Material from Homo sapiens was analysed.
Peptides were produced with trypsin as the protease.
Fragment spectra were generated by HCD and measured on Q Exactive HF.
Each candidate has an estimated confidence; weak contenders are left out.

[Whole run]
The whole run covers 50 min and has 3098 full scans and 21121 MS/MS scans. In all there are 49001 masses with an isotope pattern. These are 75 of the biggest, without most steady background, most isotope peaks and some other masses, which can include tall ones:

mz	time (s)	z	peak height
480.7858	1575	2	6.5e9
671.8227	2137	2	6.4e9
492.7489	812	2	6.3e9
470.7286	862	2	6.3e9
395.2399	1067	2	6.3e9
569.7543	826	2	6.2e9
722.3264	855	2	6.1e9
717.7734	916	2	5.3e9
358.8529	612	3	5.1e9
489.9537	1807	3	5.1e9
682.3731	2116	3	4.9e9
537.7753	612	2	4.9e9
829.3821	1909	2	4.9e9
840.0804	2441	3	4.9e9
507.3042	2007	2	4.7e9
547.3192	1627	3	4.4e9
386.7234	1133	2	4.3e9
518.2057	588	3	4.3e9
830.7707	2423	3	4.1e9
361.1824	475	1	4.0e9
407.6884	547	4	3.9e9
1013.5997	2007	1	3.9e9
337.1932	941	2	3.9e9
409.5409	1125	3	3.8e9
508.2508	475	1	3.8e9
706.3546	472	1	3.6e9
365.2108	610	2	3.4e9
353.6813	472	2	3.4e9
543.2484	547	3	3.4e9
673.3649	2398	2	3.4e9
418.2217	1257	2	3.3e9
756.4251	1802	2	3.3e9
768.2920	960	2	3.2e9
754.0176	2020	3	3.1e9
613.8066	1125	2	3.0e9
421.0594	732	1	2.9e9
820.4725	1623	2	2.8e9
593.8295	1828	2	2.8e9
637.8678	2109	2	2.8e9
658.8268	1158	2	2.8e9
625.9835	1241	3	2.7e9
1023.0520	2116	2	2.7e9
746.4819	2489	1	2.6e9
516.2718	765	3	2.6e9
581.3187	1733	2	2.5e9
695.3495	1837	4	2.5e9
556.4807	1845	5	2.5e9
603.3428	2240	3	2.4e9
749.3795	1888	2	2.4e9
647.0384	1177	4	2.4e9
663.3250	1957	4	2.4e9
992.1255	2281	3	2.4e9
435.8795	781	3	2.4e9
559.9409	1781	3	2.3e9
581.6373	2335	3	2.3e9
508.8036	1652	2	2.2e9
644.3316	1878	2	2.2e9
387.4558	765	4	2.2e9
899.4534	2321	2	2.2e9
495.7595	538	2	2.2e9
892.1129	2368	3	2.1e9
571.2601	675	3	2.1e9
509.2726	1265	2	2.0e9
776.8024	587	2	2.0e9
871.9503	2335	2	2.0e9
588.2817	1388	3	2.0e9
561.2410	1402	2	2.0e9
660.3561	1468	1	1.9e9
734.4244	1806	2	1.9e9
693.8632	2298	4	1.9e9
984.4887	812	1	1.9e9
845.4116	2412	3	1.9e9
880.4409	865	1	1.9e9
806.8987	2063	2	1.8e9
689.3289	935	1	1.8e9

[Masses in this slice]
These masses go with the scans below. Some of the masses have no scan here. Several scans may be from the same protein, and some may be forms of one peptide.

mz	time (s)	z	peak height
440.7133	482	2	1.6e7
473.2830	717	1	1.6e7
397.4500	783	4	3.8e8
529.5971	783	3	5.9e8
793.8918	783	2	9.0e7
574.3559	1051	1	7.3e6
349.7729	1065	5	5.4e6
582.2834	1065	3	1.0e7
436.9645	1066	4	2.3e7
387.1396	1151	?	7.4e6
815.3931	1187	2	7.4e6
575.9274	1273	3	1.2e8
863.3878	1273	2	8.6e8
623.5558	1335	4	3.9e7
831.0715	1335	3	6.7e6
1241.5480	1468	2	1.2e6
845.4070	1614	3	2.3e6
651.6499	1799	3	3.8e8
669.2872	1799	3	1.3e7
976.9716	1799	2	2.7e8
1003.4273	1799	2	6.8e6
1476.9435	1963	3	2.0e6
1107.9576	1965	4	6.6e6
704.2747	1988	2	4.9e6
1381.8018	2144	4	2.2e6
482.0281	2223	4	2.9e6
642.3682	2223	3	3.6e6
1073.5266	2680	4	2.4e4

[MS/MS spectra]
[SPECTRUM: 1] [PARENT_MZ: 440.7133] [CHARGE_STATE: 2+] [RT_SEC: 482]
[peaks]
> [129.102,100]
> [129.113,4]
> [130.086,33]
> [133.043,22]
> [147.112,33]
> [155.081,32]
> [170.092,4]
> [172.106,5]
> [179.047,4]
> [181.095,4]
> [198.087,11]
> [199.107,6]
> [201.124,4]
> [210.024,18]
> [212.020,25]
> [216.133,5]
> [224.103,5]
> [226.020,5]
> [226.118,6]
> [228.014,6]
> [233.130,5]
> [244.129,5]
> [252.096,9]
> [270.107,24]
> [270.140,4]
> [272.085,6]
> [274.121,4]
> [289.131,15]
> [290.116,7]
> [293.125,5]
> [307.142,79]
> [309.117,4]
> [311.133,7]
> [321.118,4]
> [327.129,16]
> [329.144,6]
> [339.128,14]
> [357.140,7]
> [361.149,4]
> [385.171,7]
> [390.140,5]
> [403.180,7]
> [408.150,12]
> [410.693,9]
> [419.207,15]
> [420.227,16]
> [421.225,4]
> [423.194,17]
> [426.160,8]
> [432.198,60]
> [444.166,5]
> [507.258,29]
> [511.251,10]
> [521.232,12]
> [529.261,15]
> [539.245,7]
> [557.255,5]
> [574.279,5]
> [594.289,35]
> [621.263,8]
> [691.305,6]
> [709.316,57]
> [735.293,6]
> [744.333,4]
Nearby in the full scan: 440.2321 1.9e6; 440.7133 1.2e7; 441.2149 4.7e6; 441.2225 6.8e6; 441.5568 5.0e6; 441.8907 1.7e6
Fragment annotation:
147.112,y1 +K
307.142,y2 +C(cam)
420.227,y3 +L
507.258,y4 +S
594.289,y5 +S
709.316,y6 +D
172.106,b1 +(carb)-K
574.279,b5
129.102,y1-H2O
130.086,y1-NH3
289.131,y2-H2O
290.116,y2-NH3
691.305,y6-H2O
270.107,b2-NH3
357.140,b3-NH3
444.166,b4-NH3
557.255,b5-NH3
432.198,parent-NH3++
201.124,internal SL
274.121,internal LC(cam)
403.180,internal DSSL
133.043,C(cam) immonium
Sequence: (carb)-KDSSLC(cam)K (0.90)
From: Serotransferrin (TF, P02787)

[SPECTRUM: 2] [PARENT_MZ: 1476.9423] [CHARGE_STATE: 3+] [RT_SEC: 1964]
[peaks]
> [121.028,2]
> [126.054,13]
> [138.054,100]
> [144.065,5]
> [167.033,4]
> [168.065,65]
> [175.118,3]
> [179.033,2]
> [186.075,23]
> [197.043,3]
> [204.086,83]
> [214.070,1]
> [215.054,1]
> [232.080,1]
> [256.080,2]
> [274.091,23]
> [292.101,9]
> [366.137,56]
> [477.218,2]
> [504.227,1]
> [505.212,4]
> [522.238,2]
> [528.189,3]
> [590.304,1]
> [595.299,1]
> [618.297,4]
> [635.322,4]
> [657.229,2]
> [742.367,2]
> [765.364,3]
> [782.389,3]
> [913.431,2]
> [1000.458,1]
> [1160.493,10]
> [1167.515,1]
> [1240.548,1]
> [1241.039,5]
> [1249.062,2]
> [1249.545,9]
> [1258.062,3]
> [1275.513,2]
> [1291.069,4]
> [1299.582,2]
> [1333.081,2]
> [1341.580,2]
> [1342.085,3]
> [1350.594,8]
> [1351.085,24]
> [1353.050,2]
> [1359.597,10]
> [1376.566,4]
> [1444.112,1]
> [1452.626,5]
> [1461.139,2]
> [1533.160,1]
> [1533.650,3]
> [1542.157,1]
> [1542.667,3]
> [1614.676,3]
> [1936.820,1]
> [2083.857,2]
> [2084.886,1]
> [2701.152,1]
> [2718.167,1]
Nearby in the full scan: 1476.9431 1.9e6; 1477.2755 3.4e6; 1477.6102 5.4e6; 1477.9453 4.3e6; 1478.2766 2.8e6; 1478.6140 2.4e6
Fragment annotation:
175.118,y1 +R
595.299,y4 +C(cam)LF
742.367,y5 +F
913.431,y7 +GN
1000.458,y8 +S
1160.493,y9 +C(cam)
1275.513,y10 +D
1376.566,y11 +T
522.238,b4
635.322,b5 +L
782.389,b6 +F
504.227,b4-H2O
505.212,b4-NH3
618.297,b5-NH3
765.364,b6-NH3
138.054,HexNAc fragment
144.065,HexNAc fragment
168.065,HexNAc-2H2O
186.075,HexNAc-H2O
204.086,HexNAc
274.091,NeuAc-H2O
292.101,NeuAc
366.137,HexHexNAc
528.189,Hex2HexNAc
657.229,HexHexNAcNeuAc
1258.062,Y0++
1359.597,Y1++
1461.139,Y2++
1542.157,Y3++
2718.167,Y1
1542.667,Y3++ isotope
Sequence: QQQHLFGSNVTDC(cam)SGNFC(cam)LFR + an N-glycan of composition HexNAc4Hex5NeuAc1 (+1913.677 Da) (site open) (0.90)
From: Serotransferrin (TF, P02787)

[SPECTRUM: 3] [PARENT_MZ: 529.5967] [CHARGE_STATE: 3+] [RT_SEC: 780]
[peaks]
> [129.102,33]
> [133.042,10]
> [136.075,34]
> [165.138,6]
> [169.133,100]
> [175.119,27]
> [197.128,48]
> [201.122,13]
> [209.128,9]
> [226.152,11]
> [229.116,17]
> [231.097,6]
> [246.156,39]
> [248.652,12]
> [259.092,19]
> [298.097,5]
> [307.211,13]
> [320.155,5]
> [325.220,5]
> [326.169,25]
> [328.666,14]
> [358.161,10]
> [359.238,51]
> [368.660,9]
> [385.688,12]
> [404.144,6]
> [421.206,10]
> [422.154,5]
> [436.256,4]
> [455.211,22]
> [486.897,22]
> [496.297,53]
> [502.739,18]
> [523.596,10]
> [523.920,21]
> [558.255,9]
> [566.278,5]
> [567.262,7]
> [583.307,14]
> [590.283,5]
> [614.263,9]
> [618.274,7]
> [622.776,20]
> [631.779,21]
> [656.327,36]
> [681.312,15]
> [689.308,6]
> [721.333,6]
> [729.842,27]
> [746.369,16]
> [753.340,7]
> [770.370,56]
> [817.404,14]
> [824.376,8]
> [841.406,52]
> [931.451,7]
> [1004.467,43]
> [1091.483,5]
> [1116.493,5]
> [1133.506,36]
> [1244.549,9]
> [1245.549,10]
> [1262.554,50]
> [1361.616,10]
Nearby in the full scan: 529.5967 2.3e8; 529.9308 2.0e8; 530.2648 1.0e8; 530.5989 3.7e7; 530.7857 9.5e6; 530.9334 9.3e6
Fragment annotation:
175.119,y1 +R
246.156,y2 +A
359.238,y3 +L
496.297,y4 +H
248.652,y4++
656.327,y5 +C(cam)
328.666,y5++
770.370,y6 +N
385.688,y6++
841.406,y7 +A
421.206,y7++
1004.467,y8 +Y
502.739,y8++
1133.506,y9 +E
567.262,y9++
1262.554,y10 +E
631.779,y10++
1361.616,y11 +V
681.312,y11++
729.842,y12++ +P
486.897,y12+++
226.152,b2 +KP
325.220,b3 +V
583.307,b5 +EE
746.369,b6 +Y
817.404,b7 +A
931.451,b8 +N
1091.483,b9 +C(cam)
320.155,y5-NH3++
753.340,y6-NH3
824.376,y7-NH3
1116.493,y9-NH3
558.255,y9-H2O++
1244.549,y10-H2O
622.776,y10-H2O++
721.333,y12-NH3++
209.128,b2-NH3
307.211,b3-H2O
436.256,b4-H2O
566.278,b5-NH3
523.596,parent-H2O+++
523.920,parent-NH3+++
169.133,internal PV-CO
197.128,internal PV
201.122,internal VE-CO
229.116,internal VE
231.097,internal EE-CO
259.092,internal EE
298.097,internal C(cam)H
326.169,internal PVE
358.161,internal VEE
404.144,internal EEY-H2O
422.154,internal EEY
455.211,internal PVEE
618.274,internal PVEEY
689.308,internal PVEEYA
133.042,C(cam) immonium
136.075,Y immonium
1245.549,y10-H2O isotope
Sequence: KPVEEYANC(cam)HLAR (0.99)
From: Serotransferrin (TF, P02787)

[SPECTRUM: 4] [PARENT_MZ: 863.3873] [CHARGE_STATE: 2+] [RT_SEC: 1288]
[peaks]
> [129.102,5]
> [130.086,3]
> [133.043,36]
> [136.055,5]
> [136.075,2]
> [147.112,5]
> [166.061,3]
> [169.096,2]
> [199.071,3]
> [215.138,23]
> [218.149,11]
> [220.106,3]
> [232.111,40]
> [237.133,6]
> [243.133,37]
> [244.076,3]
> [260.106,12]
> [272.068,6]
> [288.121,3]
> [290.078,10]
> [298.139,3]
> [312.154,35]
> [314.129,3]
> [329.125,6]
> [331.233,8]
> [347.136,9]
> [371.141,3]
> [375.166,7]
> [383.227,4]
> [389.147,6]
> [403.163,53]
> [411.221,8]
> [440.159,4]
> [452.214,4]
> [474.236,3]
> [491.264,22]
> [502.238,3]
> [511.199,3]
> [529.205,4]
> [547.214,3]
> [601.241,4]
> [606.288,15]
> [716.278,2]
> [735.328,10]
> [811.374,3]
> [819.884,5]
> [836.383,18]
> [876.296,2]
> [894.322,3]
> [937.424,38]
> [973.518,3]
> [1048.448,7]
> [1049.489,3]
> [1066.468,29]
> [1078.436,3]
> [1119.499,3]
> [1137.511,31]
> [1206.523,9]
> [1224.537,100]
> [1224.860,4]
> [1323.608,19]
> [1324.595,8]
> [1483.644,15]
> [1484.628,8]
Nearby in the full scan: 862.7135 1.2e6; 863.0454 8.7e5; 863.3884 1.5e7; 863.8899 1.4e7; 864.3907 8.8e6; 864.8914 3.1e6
Fragment annotation:
147.112,y1 +K
218.149,y2 +A
331.233,y3 +I
491.264,y4 +C(cam)
606.288,y5 +D
735.328,y6 +E
836.383,y7 +T
937.424,y8 +T
1066.468,y9 +E
1137.511,y10 +A
1224.537,y11 +S
1323.608,y12 +V
1483.644,y13 +C(cam)
243.133,b2 +IE
403.163,b3 +C(cam)
502.238,b4 +V
129.102,y1-H2O
130.086,y1-NH3
474.236,y4-NH3
1048.448,y9-H2O
1119.499,y10-H2O
1206.523,y11-H2O
215.138,a2
375.166,a3
232.111,internal C(cam)V-CO
260.106,internal C(cam)V
272.068,internal EC(cam)-H2O
290.078,internal EC(cam)
329.125,internal C(cam)VS-H2O
347.136,internal C(cam)VS
389.147,internal EC(cam)V
133.043,C(cam) immonium
Sequence: IEC(cam)VSAETTEDC(cam)IAK (0.99)
From: Serotransferrin (TF, P02787)

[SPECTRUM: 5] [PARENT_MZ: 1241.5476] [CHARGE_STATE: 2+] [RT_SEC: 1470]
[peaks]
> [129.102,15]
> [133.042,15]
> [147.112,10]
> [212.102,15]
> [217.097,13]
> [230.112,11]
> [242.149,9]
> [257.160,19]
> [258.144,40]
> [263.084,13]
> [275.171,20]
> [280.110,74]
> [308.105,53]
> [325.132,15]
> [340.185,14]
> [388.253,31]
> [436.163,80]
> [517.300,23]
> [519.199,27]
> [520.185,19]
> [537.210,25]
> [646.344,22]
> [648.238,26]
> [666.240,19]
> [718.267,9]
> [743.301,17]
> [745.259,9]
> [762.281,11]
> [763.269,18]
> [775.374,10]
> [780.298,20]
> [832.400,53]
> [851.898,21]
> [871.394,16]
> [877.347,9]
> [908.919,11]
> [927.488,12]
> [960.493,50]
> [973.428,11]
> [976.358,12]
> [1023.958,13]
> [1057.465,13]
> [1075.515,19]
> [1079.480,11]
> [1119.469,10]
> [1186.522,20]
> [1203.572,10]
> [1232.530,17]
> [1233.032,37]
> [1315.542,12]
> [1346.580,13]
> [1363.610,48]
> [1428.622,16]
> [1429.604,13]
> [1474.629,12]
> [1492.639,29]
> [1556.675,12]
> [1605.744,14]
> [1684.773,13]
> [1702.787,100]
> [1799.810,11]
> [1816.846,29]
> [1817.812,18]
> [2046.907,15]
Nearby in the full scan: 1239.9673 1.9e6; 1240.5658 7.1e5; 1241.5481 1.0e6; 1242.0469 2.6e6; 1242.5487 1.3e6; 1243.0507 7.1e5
Fragment annotation:
147.112,y1 +K
275.171,y2 +Q
388.253,y3 +L
517.300,y4 +E
646.344,y5 +E
775.374,y6 +E
832.400,y7 +G
960.493,y8 +K
1075.515,y9 +D
1203.572,y10 +Q
1363.610,y11 +C(cam)
1492.639,y12 +E
1605.744,y13 +L
1702.787,y14 +P
851.898,y14++
1816.846,y15 +N
908.919,y15++
973.428,y16++ +E
2046.907,y17 +T
1023.958,y17++
308.105,b2 +C(cam)F
436.163,b3 +Q
537.210,b4 +T
666.240,b5 +E
780.298,b6 +N
877.347,b7 +P
1119.469,b9 +LE
129.102,y1-H2O
257.160,y2-H2O
258.144,y2-NH3
1346.580,y11-NH3
1474.629,y12-H2O
1684.773,y14-H2O
1799.810,y15-NH3
1079.480,y18-NH3++
519.199,b4-H2O
520.185,b4-NH3
648.238,b5-H2O
762.281,b6-H2O
763.269,b6-NH3
133.042,a1
280.110,a2
1232.530,parent-H2O++
1233.032,parent-NH3++
212.102,internal NP
230.112,internal QT
242.149,internal LQ
340.185,internal PLE
743.301,internal PLEC(cam)QD
Sequence: C(cam)FQTENPLEC(cam)QDKGEEELQK (0.99)
From: Alpha-fetoprotein (AFP, P02771)

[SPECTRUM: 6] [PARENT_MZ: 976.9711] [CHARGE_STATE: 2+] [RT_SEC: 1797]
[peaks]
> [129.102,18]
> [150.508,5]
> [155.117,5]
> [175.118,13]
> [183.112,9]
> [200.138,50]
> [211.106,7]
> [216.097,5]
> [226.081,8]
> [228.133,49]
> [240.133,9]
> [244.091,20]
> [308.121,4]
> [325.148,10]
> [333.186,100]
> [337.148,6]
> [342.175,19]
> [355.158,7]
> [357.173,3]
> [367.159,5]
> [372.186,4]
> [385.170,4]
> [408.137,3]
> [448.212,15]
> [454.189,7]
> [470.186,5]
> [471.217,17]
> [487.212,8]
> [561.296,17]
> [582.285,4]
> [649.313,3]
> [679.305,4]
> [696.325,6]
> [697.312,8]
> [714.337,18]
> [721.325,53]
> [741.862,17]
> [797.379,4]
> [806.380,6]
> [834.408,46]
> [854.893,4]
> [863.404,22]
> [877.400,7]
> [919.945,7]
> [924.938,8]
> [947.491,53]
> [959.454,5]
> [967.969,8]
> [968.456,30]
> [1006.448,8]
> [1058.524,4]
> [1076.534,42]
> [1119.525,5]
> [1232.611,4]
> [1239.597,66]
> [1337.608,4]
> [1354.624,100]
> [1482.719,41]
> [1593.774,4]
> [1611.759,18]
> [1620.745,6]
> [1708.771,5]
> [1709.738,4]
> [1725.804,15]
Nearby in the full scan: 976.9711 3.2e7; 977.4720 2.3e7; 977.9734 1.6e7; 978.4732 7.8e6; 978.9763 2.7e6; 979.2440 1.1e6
Fragment annotation:
175.118,y1 +R
333.186,y3 +GT
448.212,y4 +D
561.296,y5 +L
721.325,y6 +C(cam)
834.408,y7 +L
947.491,y8 +L
1076.534,y9 +E
1239.597,y10 +Y
1354.624,y11 +D
1482.719,y12 +K
741.862,y12++
1611.759,y13 +E
806.380,y13++
1725.804,y14 +N
863.404,y14++
919.945,y15++ +L
228.133,b2 +NL
342.175,b3 +N
471.217,b4 +E
714.337,b6 +KD
877.400,b7 +Y
1006.448,b8 +E
1119.525,b9 +L
1232.611,b10 +L
1620.745,b13 +C(cam)LD
1058.524,y9-H2O
1337.608,y11-NH3
797.379,y13-H2O++
1708.771,y14-NH3
854.893,y14-NH3++
211.106,b2-NH3
325.148,b3-NH3
454.189,b4-NH3
582.285,b5-NH3
696.325,b6-H2O
697.312,b6-NH3
200.138,a2
967.969,parent-H2O++
968.456,parent-NH3++
216.097,internal NE-CO
226.081,internal NE-H2O
244.091,internal NE
357.173,internal LNE
372.186,internal NEK
408.137,internal DYE
487.212,internal NEKD
Sequence: NLNEKDYELLC(cam)LDGTR (0.99)
From: Serotransferrin (TF, P02787)

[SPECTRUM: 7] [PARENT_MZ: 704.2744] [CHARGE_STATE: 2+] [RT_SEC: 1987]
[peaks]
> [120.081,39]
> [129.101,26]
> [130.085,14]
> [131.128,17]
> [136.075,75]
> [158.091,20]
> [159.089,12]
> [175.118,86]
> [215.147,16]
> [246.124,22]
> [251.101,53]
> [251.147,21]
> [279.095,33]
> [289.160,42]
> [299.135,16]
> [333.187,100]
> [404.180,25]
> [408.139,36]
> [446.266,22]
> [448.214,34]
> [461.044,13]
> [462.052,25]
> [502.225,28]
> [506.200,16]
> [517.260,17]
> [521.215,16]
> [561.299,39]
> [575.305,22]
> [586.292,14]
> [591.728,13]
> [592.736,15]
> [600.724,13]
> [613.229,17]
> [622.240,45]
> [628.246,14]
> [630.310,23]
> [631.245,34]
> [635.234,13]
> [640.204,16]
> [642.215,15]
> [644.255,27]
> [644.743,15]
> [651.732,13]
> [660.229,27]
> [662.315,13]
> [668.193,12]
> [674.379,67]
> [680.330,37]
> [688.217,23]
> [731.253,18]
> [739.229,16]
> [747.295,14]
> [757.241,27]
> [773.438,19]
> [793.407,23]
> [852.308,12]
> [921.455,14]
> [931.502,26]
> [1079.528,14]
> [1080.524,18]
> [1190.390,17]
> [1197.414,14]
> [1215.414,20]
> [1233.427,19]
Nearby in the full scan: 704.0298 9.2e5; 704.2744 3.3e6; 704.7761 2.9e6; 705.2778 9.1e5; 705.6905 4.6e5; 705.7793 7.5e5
Fragment annotation: nothing assigned
Sequence: no peptide assigned

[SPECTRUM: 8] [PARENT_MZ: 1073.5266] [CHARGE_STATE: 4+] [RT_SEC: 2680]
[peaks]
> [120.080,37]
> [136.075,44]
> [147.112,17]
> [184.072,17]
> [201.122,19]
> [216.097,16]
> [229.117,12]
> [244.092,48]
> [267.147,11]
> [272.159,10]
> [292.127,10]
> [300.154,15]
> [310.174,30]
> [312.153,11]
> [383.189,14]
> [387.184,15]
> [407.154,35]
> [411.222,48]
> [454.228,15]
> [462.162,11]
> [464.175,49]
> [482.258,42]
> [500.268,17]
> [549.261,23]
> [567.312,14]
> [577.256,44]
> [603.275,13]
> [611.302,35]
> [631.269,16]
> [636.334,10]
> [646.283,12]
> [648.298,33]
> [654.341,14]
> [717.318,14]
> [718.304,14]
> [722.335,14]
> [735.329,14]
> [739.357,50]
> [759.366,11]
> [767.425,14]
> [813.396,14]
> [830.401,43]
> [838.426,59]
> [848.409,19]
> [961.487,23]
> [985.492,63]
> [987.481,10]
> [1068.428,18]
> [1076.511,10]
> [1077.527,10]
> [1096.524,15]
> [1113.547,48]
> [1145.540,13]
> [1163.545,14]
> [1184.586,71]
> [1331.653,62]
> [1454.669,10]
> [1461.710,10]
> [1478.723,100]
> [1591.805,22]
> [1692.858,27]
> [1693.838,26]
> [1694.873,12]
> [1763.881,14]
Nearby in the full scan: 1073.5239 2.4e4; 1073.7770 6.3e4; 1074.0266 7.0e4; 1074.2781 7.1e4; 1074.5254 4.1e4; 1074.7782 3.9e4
Fragment annotation:
147.112,y1 +K
310.174,y2 +Y
411.222,y3 +T
482.258,y4 +A
611.302,y5 +E
739.357,y6 +Q
838.426,y7 +V
985.492,y8 +F
1113.547,y9 +Q
1184.586,y10 +A
1331.653,y11 +F
1478.723,y12 +F
1591.805,y13 +I
1692.858,y14 +T
1763.881,y15 +A
244.092,b2 +NE
407.154,b3 +Y
464.175,b4 +G
577.256,b5 +I
648.298,b6 +A
735.329,b7 +S
848.409,b8 +I
961.487,b9 +L
1076.511,b10 +D
1163.545,b11 +S
1454.669,b13 +YQ
722.335,y6-NH3
1096.524,y9-NH3
631.269,b6-NH3
717.318,b7-H2O
718.304,b7-NH3
830.401,b8-H2O
1145.540,b11-H2O
216.097,a2
549.261,a5
201.122,internal SI
229.117,internal LD
272.159,internal IAS
292.127,internal YQ
300.154,internal LAD
387.184,internal SLAD
462.162,internal C(cam)TAE
120.080,F immonium
136.075,Y immonium
Sequence: NEYGIASILDSYQC(cam)TAEISLADLATIFFAQFVQEATYK (0.99)
From: Alpha-fetoprotein (AFP, P02771)

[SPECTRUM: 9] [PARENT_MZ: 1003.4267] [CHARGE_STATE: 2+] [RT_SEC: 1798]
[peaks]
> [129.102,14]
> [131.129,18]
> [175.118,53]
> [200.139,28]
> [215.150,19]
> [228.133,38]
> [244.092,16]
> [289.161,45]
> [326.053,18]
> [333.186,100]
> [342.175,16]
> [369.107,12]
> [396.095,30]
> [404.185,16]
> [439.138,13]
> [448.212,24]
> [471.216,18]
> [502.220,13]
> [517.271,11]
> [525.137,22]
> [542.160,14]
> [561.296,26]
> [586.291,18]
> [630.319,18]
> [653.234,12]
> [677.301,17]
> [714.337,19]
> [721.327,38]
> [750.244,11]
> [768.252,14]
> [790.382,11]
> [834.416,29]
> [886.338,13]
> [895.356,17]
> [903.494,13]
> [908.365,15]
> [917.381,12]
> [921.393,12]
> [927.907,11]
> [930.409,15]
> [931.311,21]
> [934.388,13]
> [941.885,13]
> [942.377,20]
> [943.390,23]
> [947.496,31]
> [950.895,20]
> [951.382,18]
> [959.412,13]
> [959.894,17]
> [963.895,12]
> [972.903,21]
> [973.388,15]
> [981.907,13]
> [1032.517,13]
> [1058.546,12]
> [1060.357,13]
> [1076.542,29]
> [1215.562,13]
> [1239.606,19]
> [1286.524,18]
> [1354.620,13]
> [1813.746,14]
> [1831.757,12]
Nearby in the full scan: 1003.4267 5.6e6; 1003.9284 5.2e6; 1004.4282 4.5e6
Compared with scan 6, the neutral mass is about 52.91 Da heavier. The peaks in common include that scan's y4, y5, y6, y7, y8, y9, y10 and y11.
Fragment annotation:
175.118,y1 +R
333.186,y3 +GT
448.212,y4 +D
561.296,y5 +L
721.327,y6 +C(cam)
834.416,y7 +L
947.496,y8 +L
1076.542,y9 +E
1239.606,y10 +Y
1354.620,y11 +D
228.133,b2 +NL
342.175,b3 +N
1813.746,b15-H2O
200.139,a2
Sequence: NLNEKDYELLC(cam)LDGTR with an iron(III) ion in place of three protons (+52.911 Da); the site is not settled (0.90)
From: Serotransferrin (TF, P02787)

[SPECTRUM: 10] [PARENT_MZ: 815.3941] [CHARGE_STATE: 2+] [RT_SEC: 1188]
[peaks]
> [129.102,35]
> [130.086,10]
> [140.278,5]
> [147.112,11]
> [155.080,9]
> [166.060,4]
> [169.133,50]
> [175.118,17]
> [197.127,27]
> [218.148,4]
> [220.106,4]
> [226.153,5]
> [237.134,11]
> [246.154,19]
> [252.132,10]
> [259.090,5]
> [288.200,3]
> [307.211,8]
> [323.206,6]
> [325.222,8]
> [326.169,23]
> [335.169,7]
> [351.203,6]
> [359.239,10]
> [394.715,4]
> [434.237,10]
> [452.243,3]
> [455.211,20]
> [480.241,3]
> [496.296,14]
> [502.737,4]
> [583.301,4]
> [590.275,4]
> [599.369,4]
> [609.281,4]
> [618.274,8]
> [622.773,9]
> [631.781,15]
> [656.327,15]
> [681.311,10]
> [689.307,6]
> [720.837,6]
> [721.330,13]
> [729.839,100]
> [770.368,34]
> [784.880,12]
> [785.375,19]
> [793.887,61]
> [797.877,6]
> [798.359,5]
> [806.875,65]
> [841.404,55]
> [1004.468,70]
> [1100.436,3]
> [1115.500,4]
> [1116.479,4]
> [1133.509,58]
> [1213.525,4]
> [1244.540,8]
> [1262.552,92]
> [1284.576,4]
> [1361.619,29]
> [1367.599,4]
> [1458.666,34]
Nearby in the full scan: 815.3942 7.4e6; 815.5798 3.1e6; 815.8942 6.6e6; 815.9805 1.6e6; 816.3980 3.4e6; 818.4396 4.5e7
Compared with scan 3, the neutral mass is about 43.01 Da heavier. Shared peaks include that scan's y8, y8++, y9, y10, y10++, y11, y11++ and y12++.
Fragment annotation:
175.118,y1 +R
246.154,y2 +A
359.239,y3 +L
496.296,y4 +H
656.327,y5 +C(cam)
770.368,y6 +N
841.404,y7 +A
1004.468,y8 +Y
502.737,y8++
1133.509,y9 +E
1262.552,y10 +E
631.781,y10++
1361.619,y11 +V
681.311,y11++
1458.666,y12 +P
729.839,y12++
1115.500,y9-H2O
1244.540,y10-H2O
622.773,y10-H2O++
720.837,y12-H2O++
721.330,y12-NH3++
252.132,b2-NH3
351.203,b3-NH3
480.241,b4-NH3
609.281,b5-NH3
1116.479,b9-H2O
1367.599,b11-NH3
806.875,parent-NH3++
169.133,internal PV-CO
197.127,internal PV
259.090,internal EE
326.169,internal PVE
455.211,internal PVEE
618.274,internal PVEEY
689.307,internal PVEEYA
Sequence: (carb)-KPVEEYANC(cam)HLAR (0.80); K(carb)PVEEYANC(cam)HLAR (0.05)
From: Serotransferrin (TF, P02787)

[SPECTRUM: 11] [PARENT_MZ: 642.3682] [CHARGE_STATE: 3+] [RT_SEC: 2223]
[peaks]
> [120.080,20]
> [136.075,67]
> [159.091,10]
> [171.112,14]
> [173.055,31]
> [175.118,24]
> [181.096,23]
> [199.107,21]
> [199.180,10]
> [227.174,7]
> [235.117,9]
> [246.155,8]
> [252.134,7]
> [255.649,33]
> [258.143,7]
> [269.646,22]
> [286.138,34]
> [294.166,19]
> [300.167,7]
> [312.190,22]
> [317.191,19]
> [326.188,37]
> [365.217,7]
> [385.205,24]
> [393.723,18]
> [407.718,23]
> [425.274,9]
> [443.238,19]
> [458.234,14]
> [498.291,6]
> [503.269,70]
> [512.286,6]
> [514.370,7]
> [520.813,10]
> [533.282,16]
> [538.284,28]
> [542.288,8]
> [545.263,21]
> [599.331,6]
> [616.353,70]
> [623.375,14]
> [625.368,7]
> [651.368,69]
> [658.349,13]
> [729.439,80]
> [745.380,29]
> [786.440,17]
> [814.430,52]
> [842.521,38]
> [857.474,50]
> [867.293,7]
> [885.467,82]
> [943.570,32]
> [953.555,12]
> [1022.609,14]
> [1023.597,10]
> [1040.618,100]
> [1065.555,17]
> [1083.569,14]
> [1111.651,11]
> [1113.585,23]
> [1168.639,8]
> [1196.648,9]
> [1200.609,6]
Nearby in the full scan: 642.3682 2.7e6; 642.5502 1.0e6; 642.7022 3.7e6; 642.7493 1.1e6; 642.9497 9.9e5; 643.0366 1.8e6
Fragment annotation:
175.118,y1 +R
246.155,y2 +A
317.191,y3 +A
503.269,y4 +W
616.353,y5 +L
729.439,y6 +L
842.521,y7 +I
943.570,y8 +T
1040.618,y9 +P
520.813,y9++
1111.651,y10 +A
294.166,b2 +RH
538.284,b4 +PF
269.646,b4++
651.368,b5 +L
326.188,b5++
814.430,b6 +Y
407.718,b6++
885.467,b7 +A
443.238,b7++
1083.569,b9 +PT
542.288,b9++
1196.648,b10 +I
300.167,y3-NH3
599.331,y5-NH3
1022.609,y9-H2O
1023.597,y9-NH3
1065.555,b9-H2O
533.282,b9-H2O++
623.375,a5
786.440,a6
857.474,a7
171.112,internal PT-CO
181.096,internal PT-H2O
199.107,internal PT
199.180,internal IL-CO
227.174,internal IL
235.117,internal HP
312.190,internal PTI
425.274,internal PTIL
120.080,F immonium
136.075,Y immonium
159.091,W immonium
Sequence: RHPFLYAPTILLWAAR (0.99)
From: Alpha-fetoprotein (AFP, P02771)

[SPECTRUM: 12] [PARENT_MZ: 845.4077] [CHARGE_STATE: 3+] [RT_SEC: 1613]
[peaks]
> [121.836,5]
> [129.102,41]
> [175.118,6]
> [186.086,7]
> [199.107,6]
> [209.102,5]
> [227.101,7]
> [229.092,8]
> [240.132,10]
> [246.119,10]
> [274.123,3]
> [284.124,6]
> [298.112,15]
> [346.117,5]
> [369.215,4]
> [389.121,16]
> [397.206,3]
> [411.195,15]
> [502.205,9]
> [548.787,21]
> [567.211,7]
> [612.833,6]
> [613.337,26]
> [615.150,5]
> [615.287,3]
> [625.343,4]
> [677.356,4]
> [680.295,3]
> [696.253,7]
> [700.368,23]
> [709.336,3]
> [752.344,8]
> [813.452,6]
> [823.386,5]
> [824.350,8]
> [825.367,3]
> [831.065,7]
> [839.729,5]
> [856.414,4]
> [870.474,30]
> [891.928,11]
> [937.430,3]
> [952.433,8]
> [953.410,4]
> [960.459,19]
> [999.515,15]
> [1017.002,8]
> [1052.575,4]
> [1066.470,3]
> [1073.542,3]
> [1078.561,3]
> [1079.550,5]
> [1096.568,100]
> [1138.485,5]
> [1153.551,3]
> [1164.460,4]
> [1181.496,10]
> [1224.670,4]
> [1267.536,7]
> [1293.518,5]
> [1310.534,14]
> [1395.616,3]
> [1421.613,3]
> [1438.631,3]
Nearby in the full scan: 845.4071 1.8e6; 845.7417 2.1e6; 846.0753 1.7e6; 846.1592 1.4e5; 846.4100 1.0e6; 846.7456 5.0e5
Fragment annotation:
175.118,y1 +R
613.337,y5
700.368,y6 +S
813.452,y7 +L
870.474,y8 +G
999.515,y9 +E
1096.568,y10 +P
548.787,y10++
1224.670,y11 +K
612.833,y11++
677.356,y12++ +E
856.414,y15++ +END
891.928,y16++ +A
960.459,y17++ +H
1017.002,y18++ +I
1073.542,y19++ +I
1153.551,y20++ +C(cam)
229.092,b2 +(carb)-GQ
389.121,b3 +C(cam)
502.205,b4 +I
615.287,b5 +I
752.344,b6 +H
823.386,b7 +A
952.433,b8 +E
1066.470,b9 +N
1181.496,b10 +D
1310.534,b11 +E
1438.631,b12 +K
1078.561,y10-H2O
1079.550,y10-NH3
1164.460,b10-NH3
1293.518,b11-NH3
1421.613,b12-NH3
824.350,b14-NH3++
839.729,parent-NH3+++
199.107,internal PE-CO
209.102,internal HA
227.101,internal PE
284.124,internal PEG
397.206,internal PEGL
Sequence: (carb)-GQC(cam)IIHAENDEKPEGLSPNLNR (0.85); something unlisted (0.15)
From: Alpha-fetoprotein (AFP, P02771)

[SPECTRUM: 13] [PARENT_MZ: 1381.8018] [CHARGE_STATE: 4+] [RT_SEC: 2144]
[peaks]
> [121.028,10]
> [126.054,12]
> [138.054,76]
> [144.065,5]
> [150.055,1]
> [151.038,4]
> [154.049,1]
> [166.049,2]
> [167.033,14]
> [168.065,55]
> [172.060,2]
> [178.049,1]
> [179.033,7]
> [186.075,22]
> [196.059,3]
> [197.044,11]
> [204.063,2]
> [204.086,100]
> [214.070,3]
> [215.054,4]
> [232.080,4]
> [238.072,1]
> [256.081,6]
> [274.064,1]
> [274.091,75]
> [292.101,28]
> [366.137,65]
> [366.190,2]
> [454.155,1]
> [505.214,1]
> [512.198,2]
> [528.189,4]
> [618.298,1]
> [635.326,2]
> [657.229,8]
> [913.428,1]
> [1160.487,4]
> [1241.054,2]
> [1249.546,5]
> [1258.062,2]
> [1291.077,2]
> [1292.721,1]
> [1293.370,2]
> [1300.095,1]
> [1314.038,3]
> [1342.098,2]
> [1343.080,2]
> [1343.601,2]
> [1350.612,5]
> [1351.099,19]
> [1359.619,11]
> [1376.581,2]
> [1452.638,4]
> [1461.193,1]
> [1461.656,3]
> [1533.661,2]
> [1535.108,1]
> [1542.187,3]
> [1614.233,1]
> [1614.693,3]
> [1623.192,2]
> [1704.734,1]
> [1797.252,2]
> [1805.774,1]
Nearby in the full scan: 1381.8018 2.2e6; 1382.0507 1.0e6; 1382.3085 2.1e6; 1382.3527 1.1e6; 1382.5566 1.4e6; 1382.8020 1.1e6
Fragment annotation: nothing assigned
Sequence: no reliable match

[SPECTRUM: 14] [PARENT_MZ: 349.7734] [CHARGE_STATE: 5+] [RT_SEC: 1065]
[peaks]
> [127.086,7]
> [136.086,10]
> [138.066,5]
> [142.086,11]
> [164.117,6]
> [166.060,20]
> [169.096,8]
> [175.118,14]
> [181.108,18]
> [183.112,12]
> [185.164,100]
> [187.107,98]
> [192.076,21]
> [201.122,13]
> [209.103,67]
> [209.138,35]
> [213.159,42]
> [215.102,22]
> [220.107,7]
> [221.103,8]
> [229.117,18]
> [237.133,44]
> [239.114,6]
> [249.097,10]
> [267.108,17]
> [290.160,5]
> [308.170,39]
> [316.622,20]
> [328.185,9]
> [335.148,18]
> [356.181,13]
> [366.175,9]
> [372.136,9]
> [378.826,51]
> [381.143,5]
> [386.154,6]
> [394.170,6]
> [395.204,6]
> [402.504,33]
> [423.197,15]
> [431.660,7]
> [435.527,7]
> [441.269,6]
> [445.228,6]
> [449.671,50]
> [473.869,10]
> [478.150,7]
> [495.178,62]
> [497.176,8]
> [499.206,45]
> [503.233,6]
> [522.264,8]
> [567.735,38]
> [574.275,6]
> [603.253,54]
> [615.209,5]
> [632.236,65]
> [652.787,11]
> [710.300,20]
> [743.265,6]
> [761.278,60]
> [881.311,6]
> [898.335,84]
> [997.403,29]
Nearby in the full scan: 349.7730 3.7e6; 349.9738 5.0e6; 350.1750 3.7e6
Fragment annotation:
175.118,y1 +R
335.148,y2 +C(cam)
495.178,y3 +C(cam)
632.236,y4 +H
316.622,y4++
761.278,y5 +E
381.143,y5++
898.335,y6 +H
449.671,y6++
997.403,y7 +V
499.206,y7++
567.735,y8++ +H
378.826,y8+++
603.253,y9++ +A
402.504,y9+++
652.787,y10++ +V
435.527,y10+++
710.300,y11++ +D
473.869,y11+++
213.159,b2 +LV
441.269,b4 +LD
478.150,y3-NH3
615.209,y4-NH3
743.265,y5-H2O
372.136,y5-H2O++
881.311,y6-NH3
185.164,a2
181.108,internal AH-CO
187.107,internal DV-CO
201.122,internal LD-CO
209.103,internal AH
209.138,internal HV-CO
215.102,internal DV
229.117,internal LD
237.133,internal HV
239.114,internal HE-CO
249.097,internal HE-H2O
267.108,internal HE
308.170,internal VAH
328.185,internal VLD
366.175,internal VHE
423.197,internal DVAH
445.228,internal AHVH
503.233,internal HVHE
Sequence: LVLDVAHVHEHC(cam)C(cam)R (0.99)
From: Alpha-fetoprotein (AFP, P02771)

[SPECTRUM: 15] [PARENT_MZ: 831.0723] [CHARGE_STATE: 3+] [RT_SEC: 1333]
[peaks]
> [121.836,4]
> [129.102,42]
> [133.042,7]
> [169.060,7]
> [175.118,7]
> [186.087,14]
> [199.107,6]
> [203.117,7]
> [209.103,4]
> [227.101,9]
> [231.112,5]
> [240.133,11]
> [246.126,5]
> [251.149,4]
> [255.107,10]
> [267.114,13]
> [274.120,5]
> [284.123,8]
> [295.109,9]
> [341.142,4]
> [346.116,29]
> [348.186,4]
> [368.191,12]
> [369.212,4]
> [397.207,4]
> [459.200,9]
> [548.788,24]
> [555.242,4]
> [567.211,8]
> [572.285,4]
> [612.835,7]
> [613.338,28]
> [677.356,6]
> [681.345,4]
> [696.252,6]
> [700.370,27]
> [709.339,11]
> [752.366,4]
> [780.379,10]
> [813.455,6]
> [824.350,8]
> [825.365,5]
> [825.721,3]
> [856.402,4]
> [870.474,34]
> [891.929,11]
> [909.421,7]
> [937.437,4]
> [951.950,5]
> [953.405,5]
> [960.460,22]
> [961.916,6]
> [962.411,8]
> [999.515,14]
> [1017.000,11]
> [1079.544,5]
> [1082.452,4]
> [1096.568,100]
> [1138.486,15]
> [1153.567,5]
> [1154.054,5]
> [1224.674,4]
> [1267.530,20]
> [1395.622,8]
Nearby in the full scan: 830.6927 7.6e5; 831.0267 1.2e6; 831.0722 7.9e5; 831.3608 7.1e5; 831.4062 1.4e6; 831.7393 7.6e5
Compared with scan 12, this peptide measures about 43.01 Da lighter. Shared peaks include scan 12's y10++, y11, y11++, y12++, y16++, y17++, y18++ and y20++. Shifted by that mass: scan 12's b2 to 186.087, b3 to 346.116, b4 to 459.200, b5 to 572.285, b6 to 709.339.
Fragment annotation:
175.118,y1 +R
613.338,y5
700.370,y6 +S
813.455,y7 +L
870.474,y8 +G
999.515,y9 +E
1096.568,y10 +P
548.788,y10++
1224.674,y11 +K
612.835,y11++
677.356,y12++ +E
891.929,y16++
960.460,y17++ +H
1017.000,y18++ +I
1153.567,y20++ +C(cam)I
186.087,b2 +GQ
346.116,b3 +C(cam)
459.200,b4 +I
572.285,b5 +I
709.339,b6 +H
780.379,b7 +A
909.421,b8 +E
1138.486,b10 +ND
1267.530,b11 +E
1395.622,b12 +K
1079.544,y10-NH3
951.950,y17-NH3++
169.060,b2-NH3
681.345,a6
199.107,internal PE-CO
209.103,internal HA
227.101,internal PE
246.126,internal C(cam)I-CO
251.149,internal IH
274.120,internal C(cam)I
284.123,internal PEG
397.207,internal PEGL
133.042,C(cam) immonium
Sequence: GQC(cam)IIHAENDEKPEGLSPNLNR (0.99)
From: Alpha-fetoprotein (AFP, P02771)

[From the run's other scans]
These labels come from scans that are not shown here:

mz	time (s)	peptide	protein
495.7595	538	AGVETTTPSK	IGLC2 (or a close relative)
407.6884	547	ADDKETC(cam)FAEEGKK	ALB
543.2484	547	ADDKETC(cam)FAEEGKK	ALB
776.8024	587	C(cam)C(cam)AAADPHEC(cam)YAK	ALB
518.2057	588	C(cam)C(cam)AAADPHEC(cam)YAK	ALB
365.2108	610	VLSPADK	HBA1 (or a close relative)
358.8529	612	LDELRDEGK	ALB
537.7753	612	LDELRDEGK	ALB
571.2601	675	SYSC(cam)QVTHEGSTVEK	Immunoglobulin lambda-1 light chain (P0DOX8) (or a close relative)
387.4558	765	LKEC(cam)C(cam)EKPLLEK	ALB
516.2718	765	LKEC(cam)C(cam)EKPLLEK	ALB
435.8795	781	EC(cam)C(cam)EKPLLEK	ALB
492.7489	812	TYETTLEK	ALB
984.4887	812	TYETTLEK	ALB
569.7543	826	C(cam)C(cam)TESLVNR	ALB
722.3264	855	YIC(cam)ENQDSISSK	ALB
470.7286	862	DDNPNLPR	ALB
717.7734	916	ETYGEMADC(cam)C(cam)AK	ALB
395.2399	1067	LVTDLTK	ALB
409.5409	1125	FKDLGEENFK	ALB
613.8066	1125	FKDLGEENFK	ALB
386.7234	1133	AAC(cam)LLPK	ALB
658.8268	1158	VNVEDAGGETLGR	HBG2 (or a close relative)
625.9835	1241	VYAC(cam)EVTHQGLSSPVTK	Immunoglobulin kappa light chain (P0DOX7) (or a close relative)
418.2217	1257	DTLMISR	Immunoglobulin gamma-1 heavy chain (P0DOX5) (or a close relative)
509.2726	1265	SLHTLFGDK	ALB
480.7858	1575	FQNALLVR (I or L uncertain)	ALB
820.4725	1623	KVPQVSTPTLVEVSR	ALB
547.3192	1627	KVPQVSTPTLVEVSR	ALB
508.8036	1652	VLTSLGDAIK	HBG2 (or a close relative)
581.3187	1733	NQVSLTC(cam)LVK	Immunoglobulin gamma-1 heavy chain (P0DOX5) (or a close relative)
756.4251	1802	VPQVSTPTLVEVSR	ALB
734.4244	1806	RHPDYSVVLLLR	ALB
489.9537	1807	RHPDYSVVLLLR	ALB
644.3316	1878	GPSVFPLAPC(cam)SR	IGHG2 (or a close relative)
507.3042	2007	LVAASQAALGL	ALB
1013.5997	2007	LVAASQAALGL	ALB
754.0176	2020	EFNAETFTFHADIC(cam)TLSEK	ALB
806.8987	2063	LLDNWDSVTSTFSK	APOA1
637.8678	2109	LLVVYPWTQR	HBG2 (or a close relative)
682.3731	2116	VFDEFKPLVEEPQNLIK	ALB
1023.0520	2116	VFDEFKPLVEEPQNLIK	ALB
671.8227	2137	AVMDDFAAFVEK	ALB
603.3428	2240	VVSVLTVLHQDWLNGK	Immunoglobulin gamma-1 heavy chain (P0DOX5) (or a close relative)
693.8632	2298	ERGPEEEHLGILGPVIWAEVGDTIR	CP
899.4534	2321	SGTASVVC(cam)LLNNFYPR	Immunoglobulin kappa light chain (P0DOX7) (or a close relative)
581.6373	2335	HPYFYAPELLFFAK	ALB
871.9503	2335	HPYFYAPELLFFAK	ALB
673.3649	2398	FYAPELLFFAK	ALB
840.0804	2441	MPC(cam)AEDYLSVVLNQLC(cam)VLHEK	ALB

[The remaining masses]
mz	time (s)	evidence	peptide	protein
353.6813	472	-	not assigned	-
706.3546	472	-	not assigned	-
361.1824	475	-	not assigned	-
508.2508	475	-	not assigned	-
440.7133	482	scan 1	(carb)-KDSSLC(cam)K	TF
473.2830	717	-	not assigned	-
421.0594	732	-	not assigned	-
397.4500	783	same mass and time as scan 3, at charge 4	KPVEEYANC(cam)HLAR	TF
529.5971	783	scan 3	KPVEEYANC(cam)HLAR	TF
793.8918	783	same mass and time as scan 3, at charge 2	KPVEEYANC(cam)HLAR	TF
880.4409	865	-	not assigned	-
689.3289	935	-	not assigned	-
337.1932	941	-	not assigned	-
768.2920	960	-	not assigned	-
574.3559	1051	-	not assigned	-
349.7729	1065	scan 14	LVLDVAHVHEHC(cam)C(cam)R	AFP
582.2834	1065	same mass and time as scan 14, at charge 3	LVLDVAHVHEHC(cam)C(cam)R	AFP
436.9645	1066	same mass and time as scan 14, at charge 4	LVLDVAHVHEHC(cam)C(cam)R	AFP
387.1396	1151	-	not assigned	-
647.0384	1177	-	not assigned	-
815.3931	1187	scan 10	(carb)-KPVEEYANC(cam)HLAR (site uncertain)	TF
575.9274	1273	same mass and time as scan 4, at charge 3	IEC(cam)VSAETTEDC(cam)IAK	TF
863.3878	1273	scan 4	IEC(cam)VSAETTEDC(cam)IAK	TF
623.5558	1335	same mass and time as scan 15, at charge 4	GQC(cam)IIHAENDEKPEGLSPNLNR	AFP
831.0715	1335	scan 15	GQC(cam)IIHAENDEKPEGLSPNLNR	AFP
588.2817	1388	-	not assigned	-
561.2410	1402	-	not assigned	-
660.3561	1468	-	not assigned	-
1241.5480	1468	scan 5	C(cam)FQTENPLEC(cam)QDKGEEELQK	AFP
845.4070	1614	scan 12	(carb)-GQC(cam)IIHAENDEKPEGLSPNLNR	AFP
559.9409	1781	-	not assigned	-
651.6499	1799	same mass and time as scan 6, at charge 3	NLNEKDYELLC(cam)LDGTR	TF
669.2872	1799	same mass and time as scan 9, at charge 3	NLNEKDYELLC(cam)LDGTR + an iron(III) ion in place of three protons (+52.911 Da) (site open)	TF
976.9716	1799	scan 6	NLNEKDYELLC(cam)LDGTR	TF
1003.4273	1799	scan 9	NLNEKDYELLC(cam)LDGTR plus an iron(III) ion in place of three protons (+52.911 Da), site not determined	TF
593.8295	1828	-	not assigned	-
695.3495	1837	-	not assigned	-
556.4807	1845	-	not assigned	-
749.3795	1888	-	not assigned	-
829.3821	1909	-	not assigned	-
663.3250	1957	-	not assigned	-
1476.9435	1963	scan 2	QQQHLFGSNVTDC(cam)SGNFC(cam)LFR + an N-glycan of composition HexNAc4Hex5NeuAc1 (+1913.677 Da) (site open)	TF
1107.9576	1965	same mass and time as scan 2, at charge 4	QQQHLFGSNVTDC(cam)SGNFC(cam)LFR with an N-glycan of composition HexNAc4Hex5NeuAc1 (+1913.677 Da) (unlocalised)	TF
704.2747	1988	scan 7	not assigned	-
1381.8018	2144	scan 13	not assigned	-
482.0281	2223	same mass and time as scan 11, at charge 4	RHPFLYAPTILLWAAR	AFP
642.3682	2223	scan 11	RHPFLYAPTILLWAAR	AFP
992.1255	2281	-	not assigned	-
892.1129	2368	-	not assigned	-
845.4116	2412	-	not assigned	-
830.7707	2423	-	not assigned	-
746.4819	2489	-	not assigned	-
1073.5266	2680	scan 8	NEYGIASILDSYQC(cam)TAEISLADLATIFFAQFVQEATYK	AFP

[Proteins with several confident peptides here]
- Scans 1, 2, 3, 4, 6, 9 and 10: 5 peptides of Serotransferrin (TF, P02787). These scans cover residues 385-399, 509-515, 572-600 and 622-642 of its 698 residues.
- Scans 5, 8, 11, 12, 14 and 15: 5 peptides of Alpha-fetoprotein (AFP, P02771). These scans cover residues 24-61, 169-184, 258-271, 311-332 and 384-403 of its 609 residues.